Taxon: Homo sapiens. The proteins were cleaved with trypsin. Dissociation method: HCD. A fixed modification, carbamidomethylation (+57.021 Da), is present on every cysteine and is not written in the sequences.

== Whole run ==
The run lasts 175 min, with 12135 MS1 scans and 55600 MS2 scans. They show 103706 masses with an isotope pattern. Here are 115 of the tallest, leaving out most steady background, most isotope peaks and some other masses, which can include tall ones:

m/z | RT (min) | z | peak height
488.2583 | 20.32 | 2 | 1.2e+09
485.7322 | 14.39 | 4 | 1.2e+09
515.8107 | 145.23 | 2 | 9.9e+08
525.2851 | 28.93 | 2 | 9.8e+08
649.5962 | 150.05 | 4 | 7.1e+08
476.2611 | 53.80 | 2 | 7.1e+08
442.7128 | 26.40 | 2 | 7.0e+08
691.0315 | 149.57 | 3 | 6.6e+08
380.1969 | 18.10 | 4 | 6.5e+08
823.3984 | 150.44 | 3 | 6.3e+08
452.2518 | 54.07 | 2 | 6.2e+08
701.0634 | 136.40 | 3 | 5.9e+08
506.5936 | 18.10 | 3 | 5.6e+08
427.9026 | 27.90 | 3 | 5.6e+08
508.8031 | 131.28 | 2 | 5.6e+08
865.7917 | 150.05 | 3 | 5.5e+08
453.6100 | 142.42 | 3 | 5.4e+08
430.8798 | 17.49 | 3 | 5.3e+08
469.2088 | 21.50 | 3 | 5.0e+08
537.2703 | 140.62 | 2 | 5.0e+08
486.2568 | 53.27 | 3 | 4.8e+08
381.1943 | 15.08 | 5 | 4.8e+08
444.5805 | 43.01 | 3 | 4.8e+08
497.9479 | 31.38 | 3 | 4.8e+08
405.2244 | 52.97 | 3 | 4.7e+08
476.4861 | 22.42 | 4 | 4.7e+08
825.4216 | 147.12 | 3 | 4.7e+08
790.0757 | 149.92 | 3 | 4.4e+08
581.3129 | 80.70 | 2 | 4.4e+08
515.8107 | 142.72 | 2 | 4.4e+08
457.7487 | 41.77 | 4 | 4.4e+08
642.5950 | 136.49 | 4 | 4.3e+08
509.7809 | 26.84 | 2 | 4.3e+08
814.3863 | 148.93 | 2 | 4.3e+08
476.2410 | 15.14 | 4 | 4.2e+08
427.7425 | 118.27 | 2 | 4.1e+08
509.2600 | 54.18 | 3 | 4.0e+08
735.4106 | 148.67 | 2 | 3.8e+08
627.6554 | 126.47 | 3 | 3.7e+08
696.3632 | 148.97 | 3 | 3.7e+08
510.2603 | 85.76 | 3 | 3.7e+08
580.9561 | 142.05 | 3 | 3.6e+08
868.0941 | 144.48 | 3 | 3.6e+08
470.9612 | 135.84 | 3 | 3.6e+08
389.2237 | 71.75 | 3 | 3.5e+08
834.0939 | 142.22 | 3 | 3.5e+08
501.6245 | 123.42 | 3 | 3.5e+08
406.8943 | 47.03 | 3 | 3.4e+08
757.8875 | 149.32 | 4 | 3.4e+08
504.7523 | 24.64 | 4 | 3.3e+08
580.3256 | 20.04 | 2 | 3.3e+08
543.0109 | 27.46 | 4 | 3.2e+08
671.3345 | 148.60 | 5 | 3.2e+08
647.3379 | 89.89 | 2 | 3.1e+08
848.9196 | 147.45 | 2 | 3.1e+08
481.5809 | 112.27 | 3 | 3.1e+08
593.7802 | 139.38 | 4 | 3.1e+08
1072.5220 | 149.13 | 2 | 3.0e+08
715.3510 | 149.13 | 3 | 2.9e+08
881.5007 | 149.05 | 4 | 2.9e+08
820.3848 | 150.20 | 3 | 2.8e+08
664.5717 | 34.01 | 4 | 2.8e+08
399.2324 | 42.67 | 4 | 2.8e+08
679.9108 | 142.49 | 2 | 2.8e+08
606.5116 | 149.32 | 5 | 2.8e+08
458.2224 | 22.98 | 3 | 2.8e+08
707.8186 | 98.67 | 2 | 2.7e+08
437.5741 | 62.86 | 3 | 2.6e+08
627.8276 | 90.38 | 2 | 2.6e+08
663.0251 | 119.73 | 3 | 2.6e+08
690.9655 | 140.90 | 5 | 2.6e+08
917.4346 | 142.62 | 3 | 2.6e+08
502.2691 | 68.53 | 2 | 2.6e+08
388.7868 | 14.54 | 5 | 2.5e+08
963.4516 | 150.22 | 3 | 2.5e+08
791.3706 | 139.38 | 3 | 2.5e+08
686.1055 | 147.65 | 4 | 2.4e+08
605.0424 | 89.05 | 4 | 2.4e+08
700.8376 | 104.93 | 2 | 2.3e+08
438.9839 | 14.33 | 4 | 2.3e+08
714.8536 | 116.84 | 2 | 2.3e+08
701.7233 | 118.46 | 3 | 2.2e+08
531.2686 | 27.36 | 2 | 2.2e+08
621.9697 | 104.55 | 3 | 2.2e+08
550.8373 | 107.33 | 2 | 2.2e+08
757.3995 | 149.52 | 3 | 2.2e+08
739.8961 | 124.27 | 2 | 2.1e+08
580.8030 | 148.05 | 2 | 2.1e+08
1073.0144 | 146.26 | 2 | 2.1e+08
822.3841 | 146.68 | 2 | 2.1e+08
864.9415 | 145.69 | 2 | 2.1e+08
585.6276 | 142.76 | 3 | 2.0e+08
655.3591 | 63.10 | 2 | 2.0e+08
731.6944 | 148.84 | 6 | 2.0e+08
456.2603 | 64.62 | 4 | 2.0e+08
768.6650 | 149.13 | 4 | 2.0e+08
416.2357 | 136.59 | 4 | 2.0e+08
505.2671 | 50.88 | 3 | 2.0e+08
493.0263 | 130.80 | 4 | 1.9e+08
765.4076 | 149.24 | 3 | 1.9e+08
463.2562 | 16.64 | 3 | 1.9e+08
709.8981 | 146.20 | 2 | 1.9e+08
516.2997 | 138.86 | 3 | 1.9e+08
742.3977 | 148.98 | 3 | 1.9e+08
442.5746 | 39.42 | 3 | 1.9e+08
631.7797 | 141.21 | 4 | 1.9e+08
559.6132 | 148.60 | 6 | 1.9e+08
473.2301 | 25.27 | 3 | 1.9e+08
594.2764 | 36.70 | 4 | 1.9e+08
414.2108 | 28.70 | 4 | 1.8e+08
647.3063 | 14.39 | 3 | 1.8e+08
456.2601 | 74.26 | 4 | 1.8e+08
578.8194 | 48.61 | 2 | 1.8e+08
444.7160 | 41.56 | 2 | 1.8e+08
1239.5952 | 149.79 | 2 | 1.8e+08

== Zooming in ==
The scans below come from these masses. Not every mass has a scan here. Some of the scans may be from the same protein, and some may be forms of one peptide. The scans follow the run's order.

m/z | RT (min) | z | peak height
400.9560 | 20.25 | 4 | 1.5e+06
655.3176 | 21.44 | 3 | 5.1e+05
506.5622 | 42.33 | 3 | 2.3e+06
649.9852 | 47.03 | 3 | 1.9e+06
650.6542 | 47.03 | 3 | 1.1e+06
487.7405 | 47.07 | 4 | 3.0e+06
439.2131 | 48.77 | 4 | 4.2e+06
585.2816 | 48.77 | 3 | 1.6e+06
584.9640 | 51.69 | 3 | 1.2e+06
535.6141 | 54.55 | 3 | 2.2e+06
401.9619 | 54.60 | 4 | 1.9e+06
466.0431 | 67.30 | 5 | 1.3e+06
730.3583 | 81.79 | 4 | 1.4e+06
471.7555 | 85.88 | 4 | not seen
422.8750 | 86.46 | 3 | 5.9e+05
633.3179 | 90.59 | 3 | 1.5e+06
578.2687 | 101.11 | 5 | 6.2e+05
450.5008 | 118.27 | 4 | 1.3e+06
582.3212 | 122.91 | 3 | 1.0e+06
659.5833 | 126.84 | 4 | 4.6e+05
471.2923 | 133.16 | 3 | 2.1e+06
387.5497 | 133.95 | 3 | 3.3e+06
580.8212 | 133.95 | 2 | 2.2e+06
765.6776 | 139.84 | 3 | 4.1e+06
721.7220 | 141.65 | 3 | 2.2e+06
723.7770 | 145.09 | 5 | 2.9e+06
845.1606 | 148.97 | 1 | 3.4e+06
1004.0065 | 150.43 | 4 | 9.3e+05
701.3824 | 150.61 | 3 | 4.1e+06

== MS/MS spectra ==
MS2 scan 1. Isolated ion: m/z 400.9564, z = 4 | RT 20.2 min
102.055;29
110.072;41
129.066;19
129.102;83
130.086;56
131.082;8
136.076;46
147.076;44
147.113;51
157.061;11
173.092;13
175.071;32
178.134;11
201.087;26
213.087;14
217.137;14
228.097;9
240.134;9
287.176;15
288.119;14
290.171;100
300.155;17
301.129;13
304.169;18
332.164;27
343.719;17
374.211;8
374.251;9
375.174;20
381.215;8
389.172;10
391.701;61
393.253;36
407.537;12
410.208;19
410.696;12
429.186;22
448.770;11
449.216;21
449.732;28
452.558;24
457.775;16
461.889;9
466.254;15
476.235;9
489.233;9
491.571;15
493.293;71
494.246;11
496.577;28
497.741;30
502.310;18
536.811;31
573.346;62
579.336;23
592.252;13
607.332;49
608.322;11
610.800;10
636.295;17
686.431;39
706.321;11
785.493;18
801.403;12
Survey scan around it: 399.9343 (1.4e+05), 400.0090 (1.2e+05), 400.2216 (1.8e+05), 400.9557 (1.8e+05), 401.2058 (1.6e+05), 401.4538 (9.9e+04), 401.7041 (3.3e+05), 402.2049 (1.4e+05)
Peptide matches: {"IAREHPDMRNYAK": "confident"}
Interpreted peaks: {"immonium E": 102.055, "immonium H": 110.072, "y1-H2O": 129.102, "y1-NH3": 130.086, "immonium Y": 136.076, "y1": 147.113, "b5²⁺": 304.169, "y8³⁺": 332.164, "y3": 381.215, "y6²⁺": 391.701, "b10³⁺": 407.537, "b7²⁺": 410.208, "y7²⁺": 449.216, "b11³⁺": 461.889, "y8-NH3²⁺": 489.233, "internal AREH": 494.246, "y12³⁺": 496.577, "y8²⁺": 497.741, "a5": 579.336, "b5": 607.332, "b10²⁺": 610.800, "b7-H2O": 801.403}

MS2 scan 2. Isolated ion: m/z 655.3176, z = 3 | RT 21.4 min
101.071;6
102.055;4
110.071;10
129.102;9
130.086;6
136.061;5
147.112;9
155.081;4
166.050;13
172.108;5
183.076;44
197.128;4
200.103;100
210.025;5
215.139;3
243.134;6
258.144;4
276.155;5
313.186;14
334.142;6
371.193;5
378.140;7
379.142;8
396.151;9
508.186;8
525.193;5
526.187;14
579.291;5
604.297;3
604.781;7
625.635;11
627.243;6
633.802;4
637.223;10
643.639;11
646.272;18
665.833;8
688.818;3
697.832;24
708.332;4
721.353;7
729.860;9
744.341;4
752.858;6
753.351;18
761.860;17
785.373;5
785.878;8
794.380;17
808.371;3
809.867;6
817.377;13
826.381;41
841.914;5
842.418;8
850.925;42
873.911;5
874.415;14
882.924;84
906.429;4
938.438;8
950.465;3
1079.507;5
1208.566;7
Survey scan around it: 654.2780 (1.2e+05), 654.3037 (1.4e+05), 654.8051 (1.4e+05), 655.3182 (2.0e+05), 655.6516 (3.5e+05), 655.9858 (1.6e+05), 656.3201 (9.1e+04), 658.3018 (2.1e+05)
Peptide matches: {"AQLEQSVEENKERM[Oxidation]EK": "confident"}
Interpreted peaks: {"immonium Q": 101.071, "immonium E": 102.055, "y1-H2O": 129.102, "y1-NH3": 130.086, "y1": 147.112, "a2": 172.108, "b2-NH3": 183.076, "b2": 200.103, "internal LE-CO": 215.139, "internal LE": 243.134, "y2-H2O": 258.144, "y2": 276.155, "b3": 313.186, "internal QLE": 371.193, "y4": 579.291, "y9²⁺": 604.781, "y11-CH4SO²⁺": 665.833, "y11²⁺": 697.832, "y5": 708.332, "y12-CH4SO²⁺": 729.860, "y12-H2O²⁺": 752.858, "y12-NH3²⁺": 753.351, "y12²⁺": 761.860, "y13-CH4SO²⁺": 794.380, "y13-H2O²⁺": 817.377, "y13²⁺": 826.381, "y14-CH4SO²⁺": 850.925, "y14-H2O²⁺": 873.911, "y14-NH3²⁺": 874.415, "y14²⁺": 882.924, "y15-NH3²⁺": 938.438, "y7": 950.465, "y8": 1079.507, "y9": 1208.566}

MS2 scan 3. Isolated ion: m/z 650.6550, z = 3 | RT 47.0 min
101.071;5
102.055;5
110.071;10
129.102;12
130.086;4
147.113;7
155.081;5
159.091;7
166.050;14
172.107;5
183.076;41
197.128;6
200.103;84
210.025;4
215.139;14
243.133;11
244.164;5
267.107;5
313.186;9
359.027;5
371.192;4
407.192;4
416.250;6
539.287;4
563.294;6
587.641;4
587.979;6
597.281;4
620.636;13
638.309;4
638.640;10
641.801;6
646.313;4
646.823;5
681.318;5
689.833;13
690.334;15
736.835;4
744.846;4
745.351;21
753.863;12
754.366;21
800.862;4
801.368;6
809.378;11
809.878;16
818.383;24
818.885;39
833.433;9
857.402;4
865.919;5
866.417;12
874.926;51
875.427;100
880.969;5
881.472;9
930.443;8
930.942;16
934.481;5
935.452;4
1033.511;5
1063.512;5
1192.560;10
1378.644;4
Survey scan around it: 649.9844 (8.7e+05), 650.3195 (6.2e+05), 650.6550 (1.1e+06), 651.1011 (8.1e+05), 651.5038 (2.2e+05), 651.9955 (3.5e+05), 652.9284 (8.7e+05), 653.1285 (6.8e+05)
Peptide matches: {"AQLEQSVEENKERMEK picked at isotope +2": "confident"}
Interpreted peaks: {"immonium Q": 101.071, "immonium E": 102.055, "y1-H2O": 129.102, "y1-NH3": 130.086, "y1": 147.113, "a2": 172.107, "b2-NH3": 183.076, "b2": 200.103, "internal LE-CO": 215.139, "internal LE": 243.133, "b3": 313.186, "internal QLE": 371.192, "y3": 407.192, "y4": 563.294, "y10²⁺": 646.313, "y11-NH3²⁺": 681.318, "y11²⁺": 689.833, "y11²⁺ iso1": 690.334, "y12-NH3²⁺": 745.351, "y12²⁺": 753.863, "y12²⁺ iso1": 754.366, "y13-H2O²⁺": 809.378, "y13-NH3²⁺": 809.878, "y13²⁺": 818.383, "y13²⁺ iso1": 818.885, "y14-H2O²⁺": 865.919, "y14-NH3²⁺": 866.417, "y14²⁺": 874.926, "y14²⁺ iso1": 875.427, "y15-NH3²⁺": 930.443, "y15-NH3²⁺ iso1": 930.942, "y7": 934.481, "y8": 1063.512, "y9": 1192.560}

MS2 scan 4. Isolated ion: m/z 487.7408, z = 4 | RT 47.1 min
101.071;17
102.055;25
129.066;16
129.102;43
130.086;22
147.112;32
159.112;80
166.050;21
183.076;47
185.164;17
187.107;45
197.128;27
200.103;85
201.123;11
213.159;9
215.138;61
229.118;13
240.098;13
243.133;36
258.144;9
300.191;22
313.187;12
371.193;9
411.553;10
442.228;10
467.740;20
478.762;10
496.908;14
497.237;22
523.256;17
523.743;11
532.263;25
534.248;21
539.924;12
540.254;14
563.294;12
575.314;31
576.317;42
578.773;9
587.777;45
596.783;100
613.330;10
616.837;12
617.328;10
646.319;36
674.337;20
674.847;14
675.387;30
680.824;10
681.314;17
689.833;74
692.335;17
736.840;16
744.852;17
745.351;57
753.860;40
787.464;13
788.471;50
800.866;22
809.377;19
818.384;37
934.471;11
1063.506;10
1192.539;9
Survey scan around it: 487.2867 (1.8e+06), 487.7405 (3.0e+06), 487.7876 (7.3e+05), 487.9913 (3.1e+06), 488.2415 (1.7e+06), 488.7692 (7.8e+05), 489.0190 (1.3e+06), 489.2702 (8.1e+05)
Against scan 2, the neutral mass is about 16.00 Da lighter. Shared peaks include that scan's b2, b3 and y1. Shifted by that mass, divided by the ion's charge: that scan's y4 to 563.294, y5 to 692.335, y7 to 934.471, y8 to 1063.506, y9²⁺ to 596.783.
Peptide matches: {"AQLEQSVEENKERMEK": "confident"}
Interpreted peaks: {"immonium Q": 101.071, "immonium E": 102.055, "y1-H2O": 129.102, "y1-NH3": 130.086, "y1": 147.112, "internal SV-CO": 159.112, "b2-NH3": 183.076, "internal SV": 187.107, "b2": 200.103, "internal VE-CO": 201.123, "internal LE-CO": 215.138, "internal VE": 229.118, "internal LE": 243.133, "y2-H2O": 258.144, "b3": 313.187, "internal QLE": 371.193, "b4": 442.228, "y7²⁺": 467.740, "y8-H2O²⁺": 523.256, "y8-NH3²⁺": 523.743, "y8²⁺": 532.263, "y4": 563.294, "y9-H2O²⁺": 587.777, "y9²⁺": 596.783, "y10²⁺": 646.319, "y5-H2O": 674.337, "y11-H2O²⁺": 680.824, "y11-NH3²⁺": 681.314, "y11²⁺": 689.833, "y5": 692.335, "y12-H2O²⁺": 744.852, "y12-NH3²⁺": 745.351, "y12²⁺": 753.860, "y13-H2O²⁺": 809.377, "y13²⁺": 818.384, "y7": 934.471, "y8": 1063.506}

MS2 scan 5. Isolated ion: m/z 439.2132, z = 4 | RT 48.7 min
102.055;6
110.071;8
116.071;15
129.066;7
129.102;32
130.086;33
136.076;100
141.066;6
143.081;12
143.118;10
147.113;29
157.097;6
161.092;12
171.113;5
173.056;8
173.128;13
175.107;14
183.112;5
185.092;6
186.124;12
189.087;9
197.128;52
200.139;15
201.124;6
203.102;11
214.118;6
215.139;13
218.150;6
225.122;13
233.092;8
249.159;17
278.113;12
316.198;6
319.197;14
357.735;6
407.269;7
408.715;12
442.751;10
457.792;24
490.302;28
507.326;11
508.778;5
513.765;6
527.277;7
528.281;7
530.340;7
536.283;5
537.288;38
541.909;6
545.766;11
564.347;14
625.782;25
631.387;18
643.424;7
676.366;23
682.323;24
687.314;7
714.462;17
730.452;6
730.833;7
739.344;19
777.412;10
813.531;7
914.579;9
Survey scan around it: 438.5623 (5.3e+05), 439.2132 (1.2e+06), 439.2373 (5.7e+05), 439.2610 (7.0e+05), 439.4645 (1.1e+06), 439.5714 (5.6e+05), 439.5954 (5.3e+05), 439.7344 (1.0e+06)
Peptide matches: {"IYNLCAERHYDTAK": "confident"}
Interpreted peaks: {"immonium E": 102.055, "immonium H": 110.071, "y1-H2O": 129.102, "y1-NH3": 130.086, "immonium Y": 136.076, "y1": 147.113, "y2-H2O": 200.139, "y2-NH3": 201.124, "y2": 218.150, "a2": 249.159, "y3": 319.197, "y9²⁺": 545.766, "y10²⁺": 625.782, "y11²⁺": 682.323, "y12-NH3²⁺": 730.833, "y12²⁺": 739.344}

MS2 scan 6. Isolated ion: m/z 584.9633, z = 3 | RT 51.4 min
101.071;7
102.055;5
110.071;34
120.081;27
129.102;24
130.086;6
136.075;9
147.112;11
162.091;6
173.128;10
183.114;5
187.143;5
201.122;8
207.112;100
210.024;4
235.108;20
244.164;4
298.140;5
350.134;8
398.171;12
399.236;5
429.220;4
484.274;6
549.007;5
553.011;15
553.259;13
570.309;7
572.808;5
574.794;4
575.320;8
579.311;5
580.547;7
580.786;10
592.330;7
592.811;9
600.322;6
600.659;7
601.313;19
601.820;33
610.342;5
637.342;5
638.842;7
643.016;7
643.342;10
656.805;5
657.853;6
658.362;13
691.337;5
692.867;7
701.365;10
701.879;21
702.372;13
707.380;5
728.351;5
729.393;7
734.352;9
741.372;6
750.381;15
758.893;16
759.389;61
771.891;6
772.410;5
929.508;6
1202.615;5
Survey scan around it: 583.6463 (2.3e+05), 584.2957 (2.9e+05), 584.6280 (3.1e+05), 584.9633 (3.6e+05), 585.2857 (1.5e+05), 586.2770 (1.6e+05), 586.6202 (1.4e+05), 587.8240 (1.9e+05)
Peptide matches: {"SFDSLGSQSLHTRTSK picked at isotope +2": "confident"}
Interpreted peaks: {"immonium Q": 101.071, "immonium H": 110.071, "immonium F": 120.081, "y1-H2O": 129.102, "y1-NH3": 130.086, "y1": 147.112, "internal SL-CO": 173.128, "internal SL": 201.122, "a2": 207.112, "b2": 235.108, "b3": 350.134, "y10²⁺": 572.808, "y5-NH3": 575.320, "y5": 592.330, "y11-NH3²⁺": 592.811, "y11²⁺": 601.313, "y11²⁺ iso1": 601.820, "y12²⁺": 657.853, "y13-NH3²⁺": 692.867, "y13²⁺": 701.365, "y6": 729.393, "y14-NH3²⁺": 750.381, "y14²⁺": 758.893, "y14²⁺ iso1": 759.389, "y8": 929.508}

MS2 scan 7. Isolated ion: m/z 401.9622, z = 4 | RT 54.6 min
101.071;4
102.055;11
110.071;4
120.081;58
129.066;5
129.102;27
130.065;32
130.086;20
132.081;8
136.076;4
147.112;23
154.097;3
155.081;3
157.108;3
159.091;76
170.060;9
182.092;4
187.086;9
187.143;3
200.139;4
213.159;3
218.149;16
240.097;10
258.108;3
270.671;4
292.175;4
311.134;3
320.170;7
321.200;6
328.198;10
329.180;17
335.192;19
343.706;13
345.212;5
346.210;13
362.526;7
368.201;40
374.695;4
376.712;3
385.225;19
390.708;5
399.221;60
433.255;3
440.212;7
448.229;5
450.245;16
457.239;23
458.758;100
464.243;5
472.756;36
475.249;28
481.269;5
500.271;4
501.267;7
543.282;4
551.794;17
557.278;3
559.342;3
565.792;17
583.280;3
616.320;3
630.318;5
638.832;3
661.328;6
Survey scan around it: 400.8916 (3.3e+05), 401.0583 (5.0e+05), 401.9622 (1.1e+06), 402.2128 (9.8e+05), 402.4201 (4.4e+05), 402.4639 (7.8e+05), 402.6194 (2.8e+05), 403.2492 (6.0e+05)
Peptide matches: {"RINREQFWEQAK": "confident"}
Interpreted peaks: {"immonium Q": 101.071, "immonium E": 102.055, "immonium F": 120.081, "y1-H2O": 129.102, "y1-NH3": 130.086, "y1": 147.112, "immonium W": 159.091, "y2-H2O": 200.139, "y2": 218.149, "internal EQ-H2O": 240.097, "internal EQ": 258.108, "b4²⁺": 270.671, "y3-H2O": 328.198, "y3-NH3": 329.180, "b5²⁺": 335.192, "y3": 346.210, "b6-NH3²⁺": 390.708, "b6²⁺": 399.221, "y4-H2O": 457.239, "b7-NH3²⁺": 464.243, "b7²⁺": 472.756, "y4": 475.249, "b8-NH3²⁺": 557.278, "b8²⁺": 565.792, "b9²⁺": 630.318, "y5": 661.328}

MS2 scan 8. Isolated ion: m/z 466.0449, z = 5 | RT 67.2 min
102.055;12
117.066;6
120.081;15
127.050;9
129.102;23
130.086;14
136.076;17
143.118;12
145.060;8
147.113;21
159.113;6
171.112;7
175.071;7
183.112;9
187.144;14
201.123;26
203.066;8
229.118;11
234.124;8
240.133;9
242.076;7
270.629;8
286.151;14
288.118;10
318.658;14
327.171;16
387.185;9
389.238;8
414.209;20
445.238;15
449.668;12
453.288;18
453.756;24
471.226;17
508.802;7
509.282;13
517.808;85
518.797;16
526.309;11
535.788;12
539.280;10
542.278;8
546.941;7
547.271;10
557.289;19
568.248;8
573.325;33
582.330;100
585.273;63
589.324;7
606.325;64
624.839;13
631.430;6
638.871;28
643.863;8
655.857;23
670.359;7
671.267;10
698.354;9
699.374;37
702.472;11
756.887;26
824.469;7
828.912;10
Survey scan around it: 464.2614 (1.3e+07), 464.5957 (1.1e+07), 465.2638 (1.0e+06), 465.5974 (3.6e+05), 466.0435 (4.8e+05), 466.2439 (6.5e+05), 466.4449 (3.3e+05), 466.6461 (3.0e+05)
Peptide matches: {"VTADIGLGSDSVCARPSSHRIK": "confident"}
Interpreted peaks: {"y1-H2O": 129.102, "y1-NH3": 130.086, "y1": 147.113, "b2-H2O": 183.112, "b2": 201.123, "internal TAD": 288.118, "b4": 387.185, "y9²⁺": 526.309, "b6-H2O": 539.280, "b6": 557.289, "y10²⁺": 606.325, "y11²⁺": 655.857, "y12²⁺": 699.374, "y13²⁺": 756.887, "y7": 824.469, "y15²⁺": 828.912}

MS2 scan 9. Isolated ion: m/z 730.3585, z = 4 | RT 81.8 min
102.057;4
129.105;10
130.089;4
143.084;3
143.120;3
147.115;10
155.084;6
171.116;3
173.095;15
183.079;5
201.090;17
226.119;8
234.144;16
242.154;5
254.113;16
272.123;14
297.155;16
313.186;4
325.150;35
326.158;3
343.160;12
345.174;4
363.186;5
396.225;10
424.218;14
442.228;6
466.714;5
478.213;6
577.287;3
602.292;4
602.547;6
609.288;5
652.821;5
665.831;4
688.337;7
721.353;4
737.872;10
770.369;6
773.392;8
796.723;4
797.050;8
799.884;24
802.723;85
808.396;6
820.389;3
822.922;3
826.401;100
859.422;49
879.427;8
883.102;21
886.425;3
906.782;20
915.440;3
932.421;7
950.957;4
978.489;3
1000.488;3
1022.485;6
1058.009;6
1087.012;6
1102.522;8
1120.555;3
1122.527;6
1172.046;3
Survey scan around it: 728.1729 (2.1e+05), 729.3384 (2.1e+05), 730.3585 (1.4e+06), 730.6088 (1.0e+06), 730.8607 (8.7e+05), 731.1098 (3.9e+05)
Peptide matches: {"EAAAVAPPERGVGN[Deamidated]GRAPDVAPEEVDESK": "fairly confident", "EAAAVAPPER[Deamidated]GVGNGRAPDVAPEEVDESK": "doubtful"}
Positional isomers that this scan does not fully resolve.
Interpreted peaks (first sequence): {"y2": 234.144, "b3-H2O": 254.113, "b3": 272.123, "internal AAAV": 313.186, "b4-H2O": 325.150, "b4": 343.160, "y3-H2O": 345.174, "y3": 363.186, "b5-H2O": 424.218, "b5": 442.228, "y8²⁺": 466.714, "y4": 478.213, "y5": 577.287, "internal PDVAPE": 609.288, "y22³⁺": 770.369, "y15²⁺": 799.884, "y23³⁺": 802.723, "y24³⁺": 826.401, "y25³⁺": 859.422, "y26³⁺": 883.102, "y27³⁺": 906.782, "y8": 932.421, "y10": 1102.522}

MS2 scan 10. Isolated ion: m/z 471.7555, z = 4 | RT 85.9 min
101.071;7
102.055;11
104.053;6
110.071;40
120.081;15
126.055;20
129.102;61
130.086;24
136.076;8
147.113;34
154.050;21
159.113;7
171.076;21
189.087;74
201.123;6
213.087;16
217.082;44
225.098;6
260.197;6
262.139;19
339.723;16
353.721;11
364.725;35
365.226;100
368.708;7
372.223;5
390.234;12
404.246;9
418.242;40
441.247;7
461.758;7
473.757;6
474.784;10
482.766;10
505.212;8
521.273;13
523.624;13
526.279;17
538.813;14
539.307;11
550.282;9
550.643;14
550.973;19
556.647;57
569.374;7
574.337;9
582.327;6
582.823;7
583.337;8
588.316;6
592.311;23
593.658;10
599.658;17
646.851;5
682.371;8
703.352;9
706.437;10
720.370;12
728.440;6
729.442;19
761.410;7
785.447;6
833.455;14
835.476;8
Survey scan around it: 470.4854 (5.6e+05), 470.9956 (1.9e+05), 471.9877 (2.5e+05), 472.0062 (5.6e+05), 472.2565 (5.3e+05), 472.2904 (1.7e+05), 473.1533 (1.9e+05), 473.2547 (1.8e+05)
Peptide matches: {"SEVLRVTHELQAMKDK": "confident"}
Interpreted peaks: {"immonium Q": 101.071, "immonium E": 102.055, "immonium M": 104.053, "immonium H": 110.071, "y1-H2O": 129.102, "y1-NH3": 130.086, "y1": 147.113, "a2": 189.087, "internal VT": 201.123, "b2": 217.082, "y2": 262.139, "y3-H2O": 372.223, "y3": 390.234, "b8²⁺": 461.758, "y4": 521.273, "y13³⁺": 523.624, "b9²⁺": 526.279, "y9²⁺": 550.282, "y14³⁺": 556.647, "b10²⁺": 582.823, "y5": 592.311, "y15³⁺": 599.658, "b11²⁺": 646.851, "b12²⁺": 682.371, "y6": 720.370, "b7": 785.447, "y7": 833.455}

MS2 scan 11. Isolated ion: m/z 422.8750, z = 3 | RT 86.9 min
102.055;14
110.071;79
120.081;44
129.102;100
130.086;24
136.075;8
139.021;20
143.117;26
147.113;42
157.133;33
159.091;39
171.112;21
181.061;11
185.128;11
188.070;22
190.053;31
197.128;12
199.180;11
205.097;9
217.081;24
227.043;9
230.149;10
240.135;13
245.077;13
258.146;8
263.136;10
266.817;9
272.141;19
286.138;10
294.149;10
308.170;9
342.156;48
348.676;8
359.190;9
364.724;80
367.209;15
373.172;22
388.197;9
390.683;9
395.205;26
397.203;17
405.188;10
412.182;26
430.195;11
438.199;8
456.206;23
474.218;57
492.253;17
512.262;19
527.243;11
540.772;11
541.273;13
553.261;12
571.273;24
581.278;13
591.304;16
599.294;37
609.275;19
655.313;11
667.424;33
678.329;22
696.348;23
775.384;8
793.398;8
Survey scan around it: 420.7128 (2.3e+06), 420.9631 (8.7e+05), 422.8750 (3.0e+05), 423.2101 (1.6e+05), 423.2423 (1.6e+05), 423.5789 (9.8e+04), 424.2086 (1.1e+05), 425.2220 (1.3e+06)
Peptide matches: {"DEKTPPSGLHW": "confident"}
Interpreted peaks: {"immonium E": 102.055, "immonium H": 110.071, "immonium W": 159.091, "y1": 205.097, "a2": 217.081, "internal SGL-H2O": 240.135, "b2": 245.077, "internal SGL": 258.146, "b5²⁺": 286.138, "internal GLH": 308.170, "y2": 342.156, "y6²⁺": 348.676, "internal EKT": 359.190, "b3": 373.172, "y7-H2O²⁺": 388.197, "internal SGLH": 395.205, "y7²⁺": 397.203, "b4-H2O": 456.206, "b4": 474.218, "internal PSGLH": 492.253, "y4": 512.262, "b5-H2O": 553.261, "b5": 571.273, "y5-H2O": 581.278, "y5": 599.294, "y6-H2O": 678.329, "y6": 696.348, "y7-H2O": 775.384, "y7": 793.398}

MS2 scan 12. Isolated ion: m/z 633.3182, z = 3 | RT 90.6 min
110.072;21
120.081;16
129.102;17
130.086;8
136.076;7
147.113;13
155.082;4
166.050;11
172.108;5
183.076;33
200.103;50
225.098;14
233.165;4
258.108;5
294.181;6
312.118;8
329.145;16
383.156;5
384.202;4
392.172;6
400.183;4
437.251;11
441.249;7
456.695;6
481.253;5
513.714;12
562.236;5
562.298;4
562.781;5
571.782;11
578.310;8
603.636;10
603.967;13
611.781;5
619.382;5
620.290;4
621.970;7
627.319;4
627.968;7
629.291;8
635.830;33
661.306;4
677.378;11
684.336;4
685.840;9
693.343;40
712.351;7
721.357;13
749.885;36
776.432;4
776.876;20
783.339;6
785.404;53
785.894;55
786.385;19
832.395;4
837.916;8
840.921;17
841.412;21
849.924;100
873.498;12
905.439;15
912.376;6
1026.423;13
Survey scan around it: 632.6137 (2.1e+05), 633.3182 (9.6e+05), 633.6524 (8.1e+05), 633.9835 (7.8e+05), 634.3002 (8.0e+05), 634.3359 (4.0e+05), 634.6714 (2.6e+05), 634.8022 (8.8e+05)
Peptide matches: {"AQEALDFYGEVRTRDK": "fairly confident"}
Interpreted peaks: {"immonium F": 120.081, "y1-H2O": 129.102, "y1-NH3": 130.086, "immonium Y": 136.076, "y1": 147.113, "a2": 172.108, "b2-NH3": 183.076, "b2": 200.103, "internal QE": 258.108, "b3-NH3": 312.118, "b3": 329.145, "b4-NH3": 383.156, "b4": 400.183, "y9²⁺": 562.298, "p-H2O³⁺": 627.319, "y10²⁺": 635.830, "y11-H2O²⁺": 684.336, "y11²⁺": 693.343, "y12²⁺": 749.885, "y13²⁺": 785.404, "y14-H2O²⁺": 840.921, "y14-NH3²⁺": 841.412, "y14²⁺": 849.924, "y15-NH3²⁺": 905.439}

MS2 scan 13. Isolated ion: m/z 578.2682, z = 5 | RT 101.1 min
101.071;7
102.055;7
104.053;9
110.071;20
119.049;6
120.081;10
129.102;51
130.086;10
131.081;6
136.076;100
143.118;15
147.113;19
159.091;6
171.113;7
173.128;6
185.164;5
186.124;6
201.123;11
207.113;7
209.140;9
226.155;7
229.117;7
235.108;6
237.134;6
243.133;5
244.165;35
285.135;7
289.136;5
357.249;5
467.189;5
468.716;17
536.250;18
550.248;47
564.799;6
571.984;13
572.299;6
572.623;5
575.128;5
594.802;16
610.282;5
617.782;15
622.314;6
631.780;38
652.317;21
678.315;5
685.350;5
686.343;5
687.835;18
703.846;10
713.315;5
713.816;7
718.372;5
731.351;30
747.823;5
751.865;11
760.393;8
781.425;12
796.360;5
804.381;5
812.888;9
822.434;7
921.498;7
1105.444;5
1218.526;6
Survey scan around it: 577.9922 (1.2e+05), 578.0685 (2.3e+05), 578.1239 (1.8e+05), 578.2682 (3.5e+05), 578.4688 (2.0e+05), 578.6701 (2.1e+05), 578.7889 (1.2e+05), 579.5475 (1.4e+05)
Peptide matches: {"HVDDQGRQYYYSADGSRSEWELPK picked at isotope +1": "confident"}
Interpreted peaks: {"immonium Q": 101.071, "immonium E": 102.055, "immonium H": 110.071, "y1-H2O": 129.102, "y1-NH3": 130.086, "immonium Y": 136.076, "y1": 147.113, "immonium W": 159.091, "a2": 209.140, "y2-H2O": 226.155, "b2": 237.134, "internal EL": 243.133, "y2": 244.165, "y3": 357.249, "b4": 467.189, "b8²⁺": 468.716, "b9²⁺": 550.248, "y10²⁺": 594.802, "b10²⁺": 631.780, "y11²⁺": 652.317, "y12²⁺": 687.835, "b11²⁺": 713.315, "b11²⁺ iso1": 713.816, "y13²⁺": 731.351, "b12-H2O²⁺": 747.823, "y14²⁺": 812.888}

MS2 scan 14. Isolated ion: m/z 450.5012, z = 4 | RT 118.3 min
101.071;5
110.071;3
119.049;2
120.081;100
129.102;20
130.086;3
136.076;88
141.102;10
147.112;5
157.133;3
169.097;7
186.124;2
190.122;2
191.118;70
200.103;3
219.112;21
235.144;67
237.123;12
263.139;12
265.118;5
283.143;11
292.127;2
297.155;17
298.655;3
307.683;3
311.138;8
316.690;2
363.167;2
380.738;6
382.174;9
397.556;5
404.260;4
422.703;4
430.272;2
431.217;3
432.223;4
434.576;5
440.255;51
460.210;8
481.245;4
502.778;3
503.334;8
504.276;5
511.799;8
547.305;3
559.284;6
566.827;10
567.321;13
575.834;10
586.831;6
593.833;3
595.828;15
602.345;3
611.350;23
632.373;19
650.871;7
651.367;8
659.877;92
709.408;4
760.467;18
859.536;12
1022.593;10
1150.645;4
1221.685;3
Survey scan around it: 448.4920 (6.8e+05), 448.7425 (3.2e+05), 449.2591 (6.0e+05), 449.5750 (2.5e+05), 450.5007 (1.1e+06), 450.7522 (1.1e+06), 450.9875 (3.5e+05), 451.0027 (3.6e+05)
Peptide matches: {"AFYVPAQYVKEVTRK": "confident"}
Interpreted peaks: {"immonium Q": 101.071, "immonium F": 120.081, "y1-H2O": 129.102, "y1-NH3": 130.086, "immonium Y": 136.076, "internal PA-CO": 141.102, "y1": 147.112, "internal PA": 169.097, "a2": 191.118, "internal AQ": 200.103, "b2": 219.112, "internal YV-CO": 235.144, "internal YV": 263.139, "internal FY-CO": 283.143, "internal QY": 292.127, "internal PAQ": 297.155, "y5-H2O²⁺": 307.683, "internal FY": 311.138, "y5²⁺": 316.690, "internal AQY": 363.167, "y6²⁺": 380.738, "b3": 382.174, "y3": 404.260, "y7²⁺": 430.272, "y11³⁺": 440.255, "b4": 481.245, "y4": 503.334, "y8²⁺": 511.799, "internal PAQYV": 559.284, "y9-H2O²⁺": 566.827, "y9-NH3²⁺": 567.321, "y9²⁺": 575.834, "y10-H2O²⁺": 602.345, "y10²⁺": 611.350, "y5": 632.373, "y11-H2O²⁺": 650.871, "y11-NH3²⁺": 651.367, "y11²⁺": 659.877, "y12²⁺": 709.408, "y6": 760.467, "y7": 859.536, "y8": 1022.593, "y9": 1150.645, "y10": 1221.685}

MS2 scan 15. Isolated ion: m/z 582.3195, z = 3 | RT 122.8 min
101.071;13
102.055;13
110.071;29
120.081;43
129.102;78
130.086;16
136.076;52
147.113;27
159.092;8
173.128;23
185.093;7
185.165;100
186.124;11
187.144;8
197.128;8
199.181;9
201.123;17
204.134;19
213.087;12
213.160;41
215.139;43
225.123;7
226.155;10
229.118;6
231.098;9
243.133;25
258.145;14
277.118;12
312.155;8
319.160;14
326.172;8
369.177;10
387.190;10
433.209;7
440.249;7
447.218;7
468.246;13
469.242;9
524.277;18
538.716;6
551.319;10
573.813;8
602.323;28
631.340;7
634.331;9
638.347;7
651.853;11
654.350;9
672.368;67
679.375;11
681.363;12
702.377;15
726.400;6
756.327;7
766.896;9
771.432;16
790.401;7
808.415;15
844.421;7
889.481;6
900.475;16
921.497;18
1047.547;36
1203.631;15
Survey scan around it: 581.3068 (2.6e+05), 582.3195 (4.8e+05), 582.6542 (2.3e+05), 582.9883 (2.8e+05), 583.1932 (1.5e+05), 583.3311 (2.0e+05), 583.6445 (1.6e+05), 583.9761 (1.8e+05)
Peptide matches: {"VLETVGVFEVPKQN[Deamidated]GK": "confident"}
Interpreted peaks: {"immonium Q": 101.071, "immonium E": 102.055, "immonium F": 120.081, "y1-H2O": 129.102, "y1-NH3": 130.086, "y1": 147.113, "internal TV-CO": 173.128, "a2": 185.165, "y2-H2O": 186.124, "internal VP": 197.128, "internal TV": 201.123, "y2": 204.134, "internal ET-H2O": 213.087, "b2": 213.160, "internal LE-CO": 215.139, "internal LE-H2O": 225.123, "internal PK": 226.155, "internal EV": 229.118, "internal ET": 231.098, "internal LE": 243.133, "internal TVG": 258.145, "internal FE": 277.118, "y3": 319.160, "internal EVP": 326.172, "internal ETVG": 387.190, "internal GVFE": 433.209, "y4": 447.218, "internal PKQN[Deamidated]": 469.242, "y9²⁺": 524.277, "y10²⁺": 573.813, "y11²⁺": 602.323, "y12²⁺": 651.853, "y6": 672.368, "y13²⁺": 702.377, "y14²⁺": 766.896, "y7": 771.432, "y8": 900.475, "y9": 1047.547, "y11": 1203.631}

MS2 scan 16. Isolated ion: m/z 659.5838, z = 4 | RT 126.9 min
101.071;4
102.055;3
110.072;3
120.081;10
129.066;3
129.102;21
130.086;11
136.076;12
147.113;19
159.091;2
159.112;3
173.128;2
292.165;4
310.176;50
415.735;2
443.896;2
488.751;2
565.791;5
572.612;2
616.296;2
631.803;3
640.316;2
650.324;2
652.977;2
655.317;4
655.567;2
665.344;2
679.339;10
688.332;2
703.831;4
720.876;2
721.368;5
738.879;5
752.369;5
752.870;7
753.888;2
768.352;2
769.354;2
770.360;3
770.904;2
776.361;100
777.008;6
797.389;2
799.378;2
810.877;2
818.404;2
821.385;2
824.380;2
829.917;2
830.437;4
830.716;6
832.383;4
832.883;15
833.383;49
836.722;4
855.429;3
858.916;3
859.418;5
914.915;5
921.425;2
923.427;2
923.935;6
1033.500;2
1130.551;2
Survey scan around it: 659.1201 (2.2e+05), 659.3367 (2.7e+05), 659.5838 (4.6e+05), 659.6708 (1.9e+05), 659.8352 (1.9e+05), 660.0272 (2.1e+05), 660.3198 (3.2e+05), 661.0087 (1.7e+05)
Peptide matches: {"VSSQNRTRSFGHFPGPEFLDVEK picked at isotope +1": "tentative"}
Interpreted peaks: {"immonium Q": 101.071, "immonium E": 102.055, "immonium H": 110.072, "immonium F": 120.081, "y1-H2O": 129.102, "y1-NH3": 130.086, "y1": 147.113, "a2": 159.112, "y8²⁺": 488.751, "y10²⁺": 565.791, "b6-NH3": 655.317, "b12²⁺": 679.339, "b13²⁺": 752.870, "b15-NH3²⁺": 821.385, "b15²⁺": 829.917, "y9": 1033.500, "y10": 1130.551}

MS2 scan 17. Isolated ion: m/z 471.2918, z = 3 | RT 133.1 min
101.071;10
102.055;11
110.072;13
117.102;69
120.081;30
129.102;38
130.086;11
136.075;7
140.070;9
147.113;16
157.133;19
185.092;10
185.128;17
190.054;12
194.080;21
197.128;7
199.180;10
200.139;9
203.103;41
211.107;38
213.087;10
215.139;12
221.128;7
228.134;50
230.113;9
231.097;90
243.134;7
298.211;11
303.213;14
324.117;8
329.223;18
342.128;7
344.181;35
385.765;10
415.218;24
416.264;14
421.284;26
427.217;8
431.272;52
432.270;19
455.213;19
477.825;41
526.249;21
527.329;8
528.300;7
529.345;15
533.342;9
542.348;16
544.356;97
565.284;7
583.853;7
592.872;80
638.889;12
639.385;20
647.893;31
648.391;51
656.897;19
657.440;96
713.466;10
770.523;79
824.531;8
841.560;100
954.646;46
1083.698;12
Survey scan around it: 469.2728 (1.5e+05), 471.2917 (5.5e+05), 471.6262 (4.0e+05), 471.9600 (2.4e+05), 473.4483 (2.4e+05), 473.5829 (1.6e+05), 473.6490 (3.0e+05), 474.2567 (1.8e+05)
Peptide matches: {"VQTEIALLLQRK": "confident"}
Interpreted peaks: {"immonium Q": 101.071, "immonium E": 102.055, "y1-H2O": 129.102, "y1-NH3": 130.086, "y1": 147.113, "internal IA-CO": 157.133, "internal IA": 185.128, "a2": 200.139, "internal TE-CO": 203.103, "b2-NH3": 211.107, "internal TE-H2O": 213.087, "internal EI-CO": 215.139, "b2": 228.134, "internal QT": 230.113, "internal TE": 231.097, "internal EI": 243.134, "internal IAL": 298.211, "y2": 303.213, "y5²⁺": 329.223, "internal TEI": 344.181, "y6²⁺": 385.765, "internal TEIA": 415.218, "y7²⁺": 421.284, "y3": 431.272, "y8²⁺": 477.825, "y4-NH3": 527.329, "y9-H2O²⁺": 533.342, "y9²⁺": 542.348, "y4": 544.356, "y10²⁺": 592.872, "y11-H2O²⁺": 647.893, "y11-NH3²⁺": 648.391, "y11²⁺": 656.897, "y5": 657.440, "y6": 770.523, "y7-NH3": 824.531, "y7": 841.560, "y8": 954.646}

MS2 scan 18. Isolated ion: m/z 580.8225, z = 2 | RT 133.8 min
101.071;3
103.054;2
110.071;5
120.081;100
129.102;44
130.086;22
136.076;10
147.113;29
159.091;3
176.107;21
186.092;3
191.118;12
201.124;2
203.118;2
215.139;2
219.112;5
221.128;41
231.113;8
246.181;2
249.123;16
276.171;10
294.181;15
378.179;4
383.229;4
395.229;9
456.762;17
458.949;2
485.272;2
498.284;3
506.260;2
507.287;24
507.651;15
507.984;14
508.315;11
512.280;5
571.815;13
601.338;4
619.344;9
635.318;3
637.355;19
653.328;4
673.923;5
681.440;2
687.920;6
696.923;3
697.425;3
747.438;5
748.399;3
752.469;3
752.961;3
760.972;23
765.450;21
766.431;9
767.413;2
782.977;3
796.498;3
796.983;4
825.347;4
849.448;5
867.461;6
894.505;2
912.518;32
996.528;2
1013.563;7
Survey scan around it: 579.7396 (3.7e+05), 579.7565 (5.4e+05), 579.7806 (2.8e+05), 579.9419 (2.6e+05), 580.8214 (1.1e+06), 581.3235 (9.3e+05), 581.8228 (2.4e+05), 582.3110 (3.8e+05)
Peptide matches: {"FTFKELTFK": "confident"}
Interpreted peaks: {"immonium F": 120.081, "y1-H2O": 129.102, "y1-NH3": 130.086, "y1": 147.113, "internal LT": 215.139, "a2": 221.128, "b2-H2O": 231.113, "b2": 249.123, "y2-H2O": 276.171, "y2": 294.181, "b3-H2O": 378.179, "y6²⁺": 383.229, "y3": 395.229, "y7²⁺": 456.762, "y8-H2O²⁺": 498.284, "internal TFKE": 506.260, "y8²⁺": 507.287, "y4": 508.315, "p-H2O²⁺": 571.815, "y5-H2O": 619.344, "b5-H2O": 635.318, "y5": 637.355, "b5": 653.328, "y6-H2O": 747.438, "b6-H2O": 748.399, "y6": 765.450, "b7-H2O": 849.448, "b7": 867.461, "y7-H2O": 894.505, "y7": 912.518, "b8-H2O": 996.528, "y8": 1013.563}

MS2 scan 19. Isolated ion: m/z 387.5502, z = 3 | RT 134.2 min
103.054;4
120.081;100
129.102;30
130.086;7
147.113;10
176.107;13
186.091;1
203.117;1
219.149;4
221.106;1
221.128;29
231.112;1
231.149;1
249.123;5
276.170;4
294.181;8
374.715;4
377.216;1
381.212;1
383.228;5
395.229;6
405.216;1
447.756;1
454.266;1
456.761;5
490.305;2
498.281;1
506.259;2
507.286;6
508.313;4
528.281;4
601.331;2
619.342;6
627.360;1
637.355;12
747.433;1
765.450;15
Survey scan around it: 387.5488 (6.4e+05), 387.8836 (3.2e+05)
Same neutral mass as scan 18, in a different charge state and at about the same time. Shared peaks include that scan's y2, y3, y4, y5, y6, y6²⁺, y7²⁺ and y8²⁺.
Peptide matches: {"FTFKELTFK": "confident"}
Interpreted peaks: {"immonium F": 120.081, "y1-H2O": 129.102, "y1-NH3": 130.086, "y1": 147.113, "a2": 221.128, "b2-H2O": 231.112, "b2": 249.123, "y2-H2O": 276.170, "y2": 294.181, "y6-NH3²⁺": 374.715, "y3-H2O": 377.216, "y6²⁺": 383.228, "y3": 395.229, "internal FKE": 405.216, "y7-H2O²⁺": 447.756, "y7²⁺": 456.761, "y4-H2O": 490.305, "y8-H2O²⁺": 498.281, "internal TFKE": 506.259, "y8²⁺": 507.286, "y4": 508.313, "y5-H2O": 619.342, "y5": 637.355, "y6-H2O": 747.433, "y6": 765.450}

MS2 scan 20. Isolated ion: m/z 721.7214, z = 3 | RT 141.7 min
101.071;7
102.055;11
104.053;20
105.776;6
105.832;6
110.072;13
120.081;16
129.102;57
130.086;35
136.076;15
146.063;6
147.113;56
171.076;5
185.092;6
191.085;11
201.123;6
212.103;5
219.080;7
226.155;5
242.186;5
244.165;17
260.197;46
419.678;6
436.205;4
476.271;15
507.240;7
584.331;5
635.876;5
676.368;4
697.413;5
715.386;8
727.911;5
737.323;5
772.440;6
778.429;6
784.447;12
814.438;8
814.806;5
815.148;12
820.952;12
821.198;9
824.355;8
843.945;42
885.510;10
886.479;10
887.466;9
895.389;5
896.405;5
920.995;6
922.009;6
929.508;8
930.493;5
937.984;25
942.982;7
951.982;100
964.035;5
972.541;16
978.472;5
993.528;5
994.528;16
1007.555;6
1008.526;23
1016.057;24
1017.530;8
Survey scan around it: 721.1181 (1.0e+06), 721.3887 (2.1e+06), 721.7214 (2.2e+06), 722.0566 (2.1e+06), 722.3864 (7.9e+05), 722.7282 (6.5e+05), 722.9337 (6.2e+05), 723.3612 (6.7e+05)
Peptide matches: {"MSTEEIIQRTRLLDSEIK picked at isotope +1": "fairly confident"}
Interpreted peaks: {"immonium Q": 101.071, "immonium E": 102.055, "immonium M": 104.053, "y1-H2O": 129.102, "y1-NH3": 130.086, "y1": 147.113, "a2": 191.085, "b2": 219.080, "y2-H2O": 242.186, "y2": 260.197, "y4": 476.271, "p-H2O³⁺": 715.386, "b14²⁺": 843.945, "b15²⁺": 887.466, "y15²⁺": 922.009, "b16-H2O²⁺": 942.982, "b16²⁺": 951.982, "y16-NH3²⁺": 964.035, "y16²⁺": 972.541, "b17²⁺": 1008.526, "y17²⁺": 1016.057}

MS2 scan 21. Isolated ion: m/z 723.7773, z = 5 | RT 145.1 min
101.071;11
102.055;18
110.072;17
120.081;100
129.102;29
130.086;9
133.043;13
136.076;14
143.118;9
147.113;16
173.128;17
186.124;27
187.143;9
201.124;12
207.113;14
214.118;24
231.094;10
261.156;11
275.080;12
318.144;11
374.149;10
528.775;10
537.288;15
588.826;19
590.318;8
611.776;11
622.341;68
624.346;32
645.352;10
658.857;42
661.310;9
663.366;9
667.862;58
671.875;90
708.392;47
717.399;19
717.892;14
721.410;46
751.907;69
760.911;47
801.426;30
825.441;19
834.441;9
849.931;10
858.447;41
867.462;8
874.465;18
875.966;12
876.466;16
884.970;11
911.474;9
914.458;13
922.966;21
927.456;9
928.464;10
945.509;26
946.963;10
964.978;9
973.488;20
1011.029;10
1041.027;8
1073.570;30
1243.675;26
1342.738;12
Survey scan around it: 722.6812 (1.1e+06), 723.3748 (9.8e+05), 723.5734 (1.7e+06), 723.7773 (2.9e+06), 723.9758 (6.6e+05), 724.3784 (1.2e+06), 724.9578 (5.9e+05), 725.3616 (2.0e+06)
Peptide matches: {"NVLHSARLLGDASVSFTENCVVGIQANTERINK picked at isotope +2": "confident"}
Interpreted peaks: {"immonium Q": 101.071, "immonium E": 102.055, "immonium H": 110.072, "immonium F": 120.081, "y1-H2O": 129.102, "y1-NH3": 130.086, "immonium C(cam)": 133.043, "y1": 147.113, "a2": 186.124, "b2": 214.118, "y2": 261.156, "internal NC": 275.080, "internal NCV": 374.149, "y9-NH3²⁺": 528.775, "y9²⁺": 537.288, "b11²⁺": 588.826, "b17³⁺": 590.318, "b12²⁺": 624.346, "b13-H2O²⁺": 658.857, "y12-NH3²⁺": 663.366, "b13²⁺": 667.862, "y12²⁺": 671.875, "b14-H2O²⁺": 708.392, "b14²⁺": 717.399, "y13²⁺": 721.410, "b15-H2O²⁺": 751.907, "b15²⁺": 760.911, "y14²⁺": 801.426, "b16-H2O²⁺": 825.441, "b16²⁺": 834.441, "y15-NH3²⁺": 849.931, "y15²⁺": 858.447, "b17-H2O²⁺": 875.966, "b17-H2O²⁺ iso1": 876.466, "b17²⁺": 884.970, "y16-NH3²⁺": 914.458, "y16²⁺": 922.966, "y8": 945.509, "y17-NH3²⁺": 964.978, "y17²⁺": 973.488, "y9": 1073.570, "y11": 1243.675, "y12": 1342.738}

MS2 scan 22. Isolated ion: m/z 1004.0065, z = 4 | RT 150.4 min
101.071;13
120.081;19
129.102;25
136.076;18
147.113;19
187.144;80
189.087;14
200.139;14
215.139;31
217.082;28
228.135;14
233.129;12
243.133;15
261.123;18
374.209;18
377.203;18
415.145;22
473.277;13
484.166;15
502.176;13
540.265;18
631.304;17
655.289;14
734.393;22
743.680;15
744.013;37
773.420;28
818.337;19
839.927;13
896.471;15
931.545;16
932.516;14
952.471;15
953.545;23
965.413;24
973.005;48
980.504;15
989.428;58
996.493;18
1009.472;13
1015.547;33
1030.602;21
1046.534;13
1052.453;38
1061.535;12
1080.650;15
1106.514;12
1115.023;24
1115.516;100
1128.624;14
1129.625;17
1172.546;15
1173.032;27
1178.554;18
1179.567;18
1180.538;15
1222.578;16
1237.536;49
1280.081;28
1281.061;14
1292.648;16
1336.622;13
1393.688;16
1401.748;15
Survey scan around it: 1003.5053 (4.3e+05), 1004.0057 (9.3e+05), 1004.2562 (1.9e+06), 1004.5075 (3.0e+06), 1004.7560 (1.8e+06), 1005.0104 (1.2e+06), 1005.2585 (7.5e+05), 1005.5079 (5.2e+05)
Peptide matches: {"TLPYLVSNVIELLDVDPNDQEEDGANIDLDSQRKGK": "tentative"}
Interpreted peaks: {"immonium Q": 101.071, "y1-H2O": 129.102, "immonium Y": 136.076, "y1": 147.113, "a2": 187.144, "b2": 215.139, "y20³⁺": 743.680, "y20³⁺ iso1": 744.013, "y8": 931.545, "y18²⁺": 1009.472, "y20-NH3²⁺": 1106.514, "y20²⁺": 1115.023, "y21²⁺": 1172.546, "y13": 1401.748}

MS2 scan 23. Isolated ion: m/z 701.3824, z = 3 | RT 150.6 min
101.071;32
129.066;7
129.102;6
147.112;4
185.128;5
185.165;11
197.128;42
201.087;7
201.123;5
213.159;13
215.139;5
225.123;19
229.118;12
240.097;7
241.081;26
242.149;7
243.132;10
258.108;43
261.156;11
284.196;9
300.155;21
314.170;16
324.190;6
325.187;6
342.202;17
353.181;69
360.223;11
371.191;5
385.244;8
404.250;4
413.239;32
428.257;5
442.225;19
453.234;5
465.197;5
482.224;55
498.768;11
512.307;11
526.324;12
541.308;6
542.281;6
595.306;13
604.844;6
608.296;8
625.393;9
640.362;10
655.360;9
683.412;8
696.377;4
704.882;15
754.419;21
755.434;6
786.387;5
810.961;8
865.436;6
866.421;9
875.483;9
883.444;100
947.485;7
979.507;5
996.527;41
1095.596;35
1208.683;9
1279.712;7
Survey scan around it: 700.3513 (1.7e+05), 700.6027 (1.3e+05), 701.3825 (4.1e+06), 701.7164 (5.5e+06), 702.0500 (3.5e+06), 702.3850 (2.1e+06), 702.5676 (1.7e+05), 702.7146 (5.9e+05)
Peptide matches: {"[Gln->pyro-Glu]-QIQELVEAIVLPMNHKEK": "confident"}
Interpreted peaks: {"immonium Q": 101.071, "y1-H2O": 129.102, "y1": 147.112, "internal AI": 185.128, "internal LV-CO": 185.165, "a2": 197.128, "internal EA": 201.087, "internal VE-CO": 201.123, "internal LV": 213.159, "internal EL-CO": 215.139, "b2": 225.123, "internal VE": 229.118, "internal QE-H2O": 240.097, "internal IQ": 242.149, "internal EL": 243.132, "internal QE": 258.108, "internal AIV": 284.196, "internal VEA": 300.155, "internal EAI": 314.170, "internal ELV-H2O": 324.190, "a3": 325.187, "internal ELV": 342.202, "b3": 353.181, "internal IQE": 371.191, "y3": 404.250, "internal LVEA": 413.239, "y7²⁺": 442.225, "b4-NH3": 465.197, "b4": 482.224, "y8²⁺": 498.768, "y4": 541.308, "b5": 595.306, "y10²⁺": 604.844, "internal PMNHK": 608.296, "y11²⁺": 640.362, "y12-NH3²⁺": 696.377, "y12²⁺": 704.882, "y13²⁺": 754.419, "y6": 786.387, "y14²⁺": 810.961, "y7-H2O": 865.436, "y7-NH3": 866.421, "y15²⁺": 875.483, "y7": 883.444, "y8-NH3": 979.507, "y8": 996.527, "y9": 1095.596, "y10": 1208.683, "y11": 1279.712}

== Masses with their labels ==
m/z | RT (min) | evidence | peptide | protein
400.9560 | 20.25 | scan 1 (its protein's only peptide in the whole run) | IAREHPDMRNYAK | SCRN3 (rests on one peptide)
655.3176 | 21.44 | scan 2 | AQLEQSVEENKERM[Oxidation]EK | PPP1R9B
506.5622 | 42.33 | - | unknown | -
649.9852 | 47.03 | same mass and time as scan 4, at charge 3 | AQLEQSVEENKERMEK | PPP1R9B
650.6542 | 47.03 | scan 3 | AQLEQSVEENKERMEK picked at isotope +2 | PPP1R9B
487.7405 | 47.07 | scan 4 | AQLEQSVEENKERMEK | PPP1R9B
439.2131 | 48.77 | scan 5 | IYNLCAERHYDTAK | PTEN
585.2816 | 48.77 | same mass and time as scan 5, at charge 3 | IYNLCAERHYDTAK | PTEN
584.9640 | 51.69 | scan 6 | SFDSLGSQSLHTRTSK picked at isotope +2 | ARHGEF7
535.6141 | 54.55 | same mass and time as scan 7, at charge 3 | RINREQFWEQAK | DBN1
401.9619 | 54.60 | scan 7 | RINREQFWEQAK | DBN1
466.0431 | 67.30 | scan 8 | VTADIGLGSDSVCARPSSHRIK | ARHGEF7
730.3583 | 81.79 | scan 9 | EAAAVAPPERGVGN[Deamidated]GRAPDVAPEEVDESK (site uncertain) | PPP1R9B
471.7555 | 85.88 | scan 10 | SEVLRVTHELQAMKDK | PSMC3
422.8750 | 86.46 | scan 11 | DEKTPPSGLHW | POLDIP2
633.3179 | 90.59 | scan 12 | AQEALDFYGEVRTRDK | PTEN
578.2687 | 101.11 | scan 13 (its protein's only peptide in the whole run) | HVDDQGRQYYYSADGSRSEWELPK picked at isotope +1 | ARHGAP12 (rests on one peptide)
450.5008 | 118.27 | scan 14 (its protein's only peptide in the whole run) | AFYVPAQYVKEVTRK | ARHGAP12 (rests on one peptide)
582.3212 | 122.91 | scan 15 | VLETVGVFEVPKQN[Deamidated]GK | POLDIP2
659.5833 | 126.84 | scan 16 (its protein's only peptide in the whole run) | VSSQNRTRSFGHFPGPEFLDVEK picked at isotope +1 (uncertain) | ARHGAP12, if the peptide is right (rests on one peptide)
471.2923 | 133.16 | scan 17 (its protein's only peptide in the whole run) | VQTEIALLLQRK | MAP3K7 (rests on one peptide)
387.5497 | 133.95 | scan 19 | FTFKELTFK | GNAZ
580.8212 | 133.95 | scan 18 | FTFKELTFK | GNAZ
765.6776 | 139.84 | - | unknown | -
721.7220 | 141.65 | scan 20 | MSTEEIIQRTRLLDSEIK picked at isotope +1 | PSMC3
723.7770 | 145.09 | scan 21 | NVLHSARLLGDASVSFTENCVVGIQANTERINK picked at isotope +2 | FH
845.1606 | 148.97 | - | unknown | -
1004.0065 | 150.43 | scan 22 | TLPYLVSNVIELLDVDPNDQEEDGANIDLDSQRKGK (uncertain) | PSMC3, if the peptide is right
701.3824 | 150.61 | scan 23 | [Gln->pyro-Glu]-QIQELVEAIVLPMNHKEK | PSMC3

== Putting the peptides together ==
- Scans 2, 3, 4 and 9: 2 peptides of Neurabin-2 (PPP1R9B, Q96SB3). These scans cover residues 355-383 and 707-722 of its 817 residues.
- Scans 5 and 12: 2 peptides of Phosphatidylinositol 3,4,5-trisphosphate 3-phosphatase and dual-specificity protein phosphatase PTEN (PTEN, P60484). These scans cover residues 67-80 and 148-163 of its 403 residues.
- Scans 6 and 8: 2 peptides of Rho guanine nucleotide exchange factor 7 (ARHGEF7, Q14155). These scans cover residues 131-168 of its 803 residues.
- Scans 10, 20 and 23: 3 peptides of 26S proteasome regulatory subunit 6A (PSMC3, P17980). These scans cover residues 36-53, 57-72 and 194-211 of its 439 residues. Scan 22 may belong here too.
- Scans 11 and 15: 2 peptides of Polymerase delta-interacting protein 2 (POLDIP2, Q9Y2S7). These scans cover residues 61-76 and 358-368 of its 368 residues.
- Scans 13 and 14: 2 peptides of Rho GTPase-activating protein 12 (ARHGAP12, Q8IWW6). These scans cover residues 61-75 and 367-390 of its 846 residues. Scan 16 may belong here too.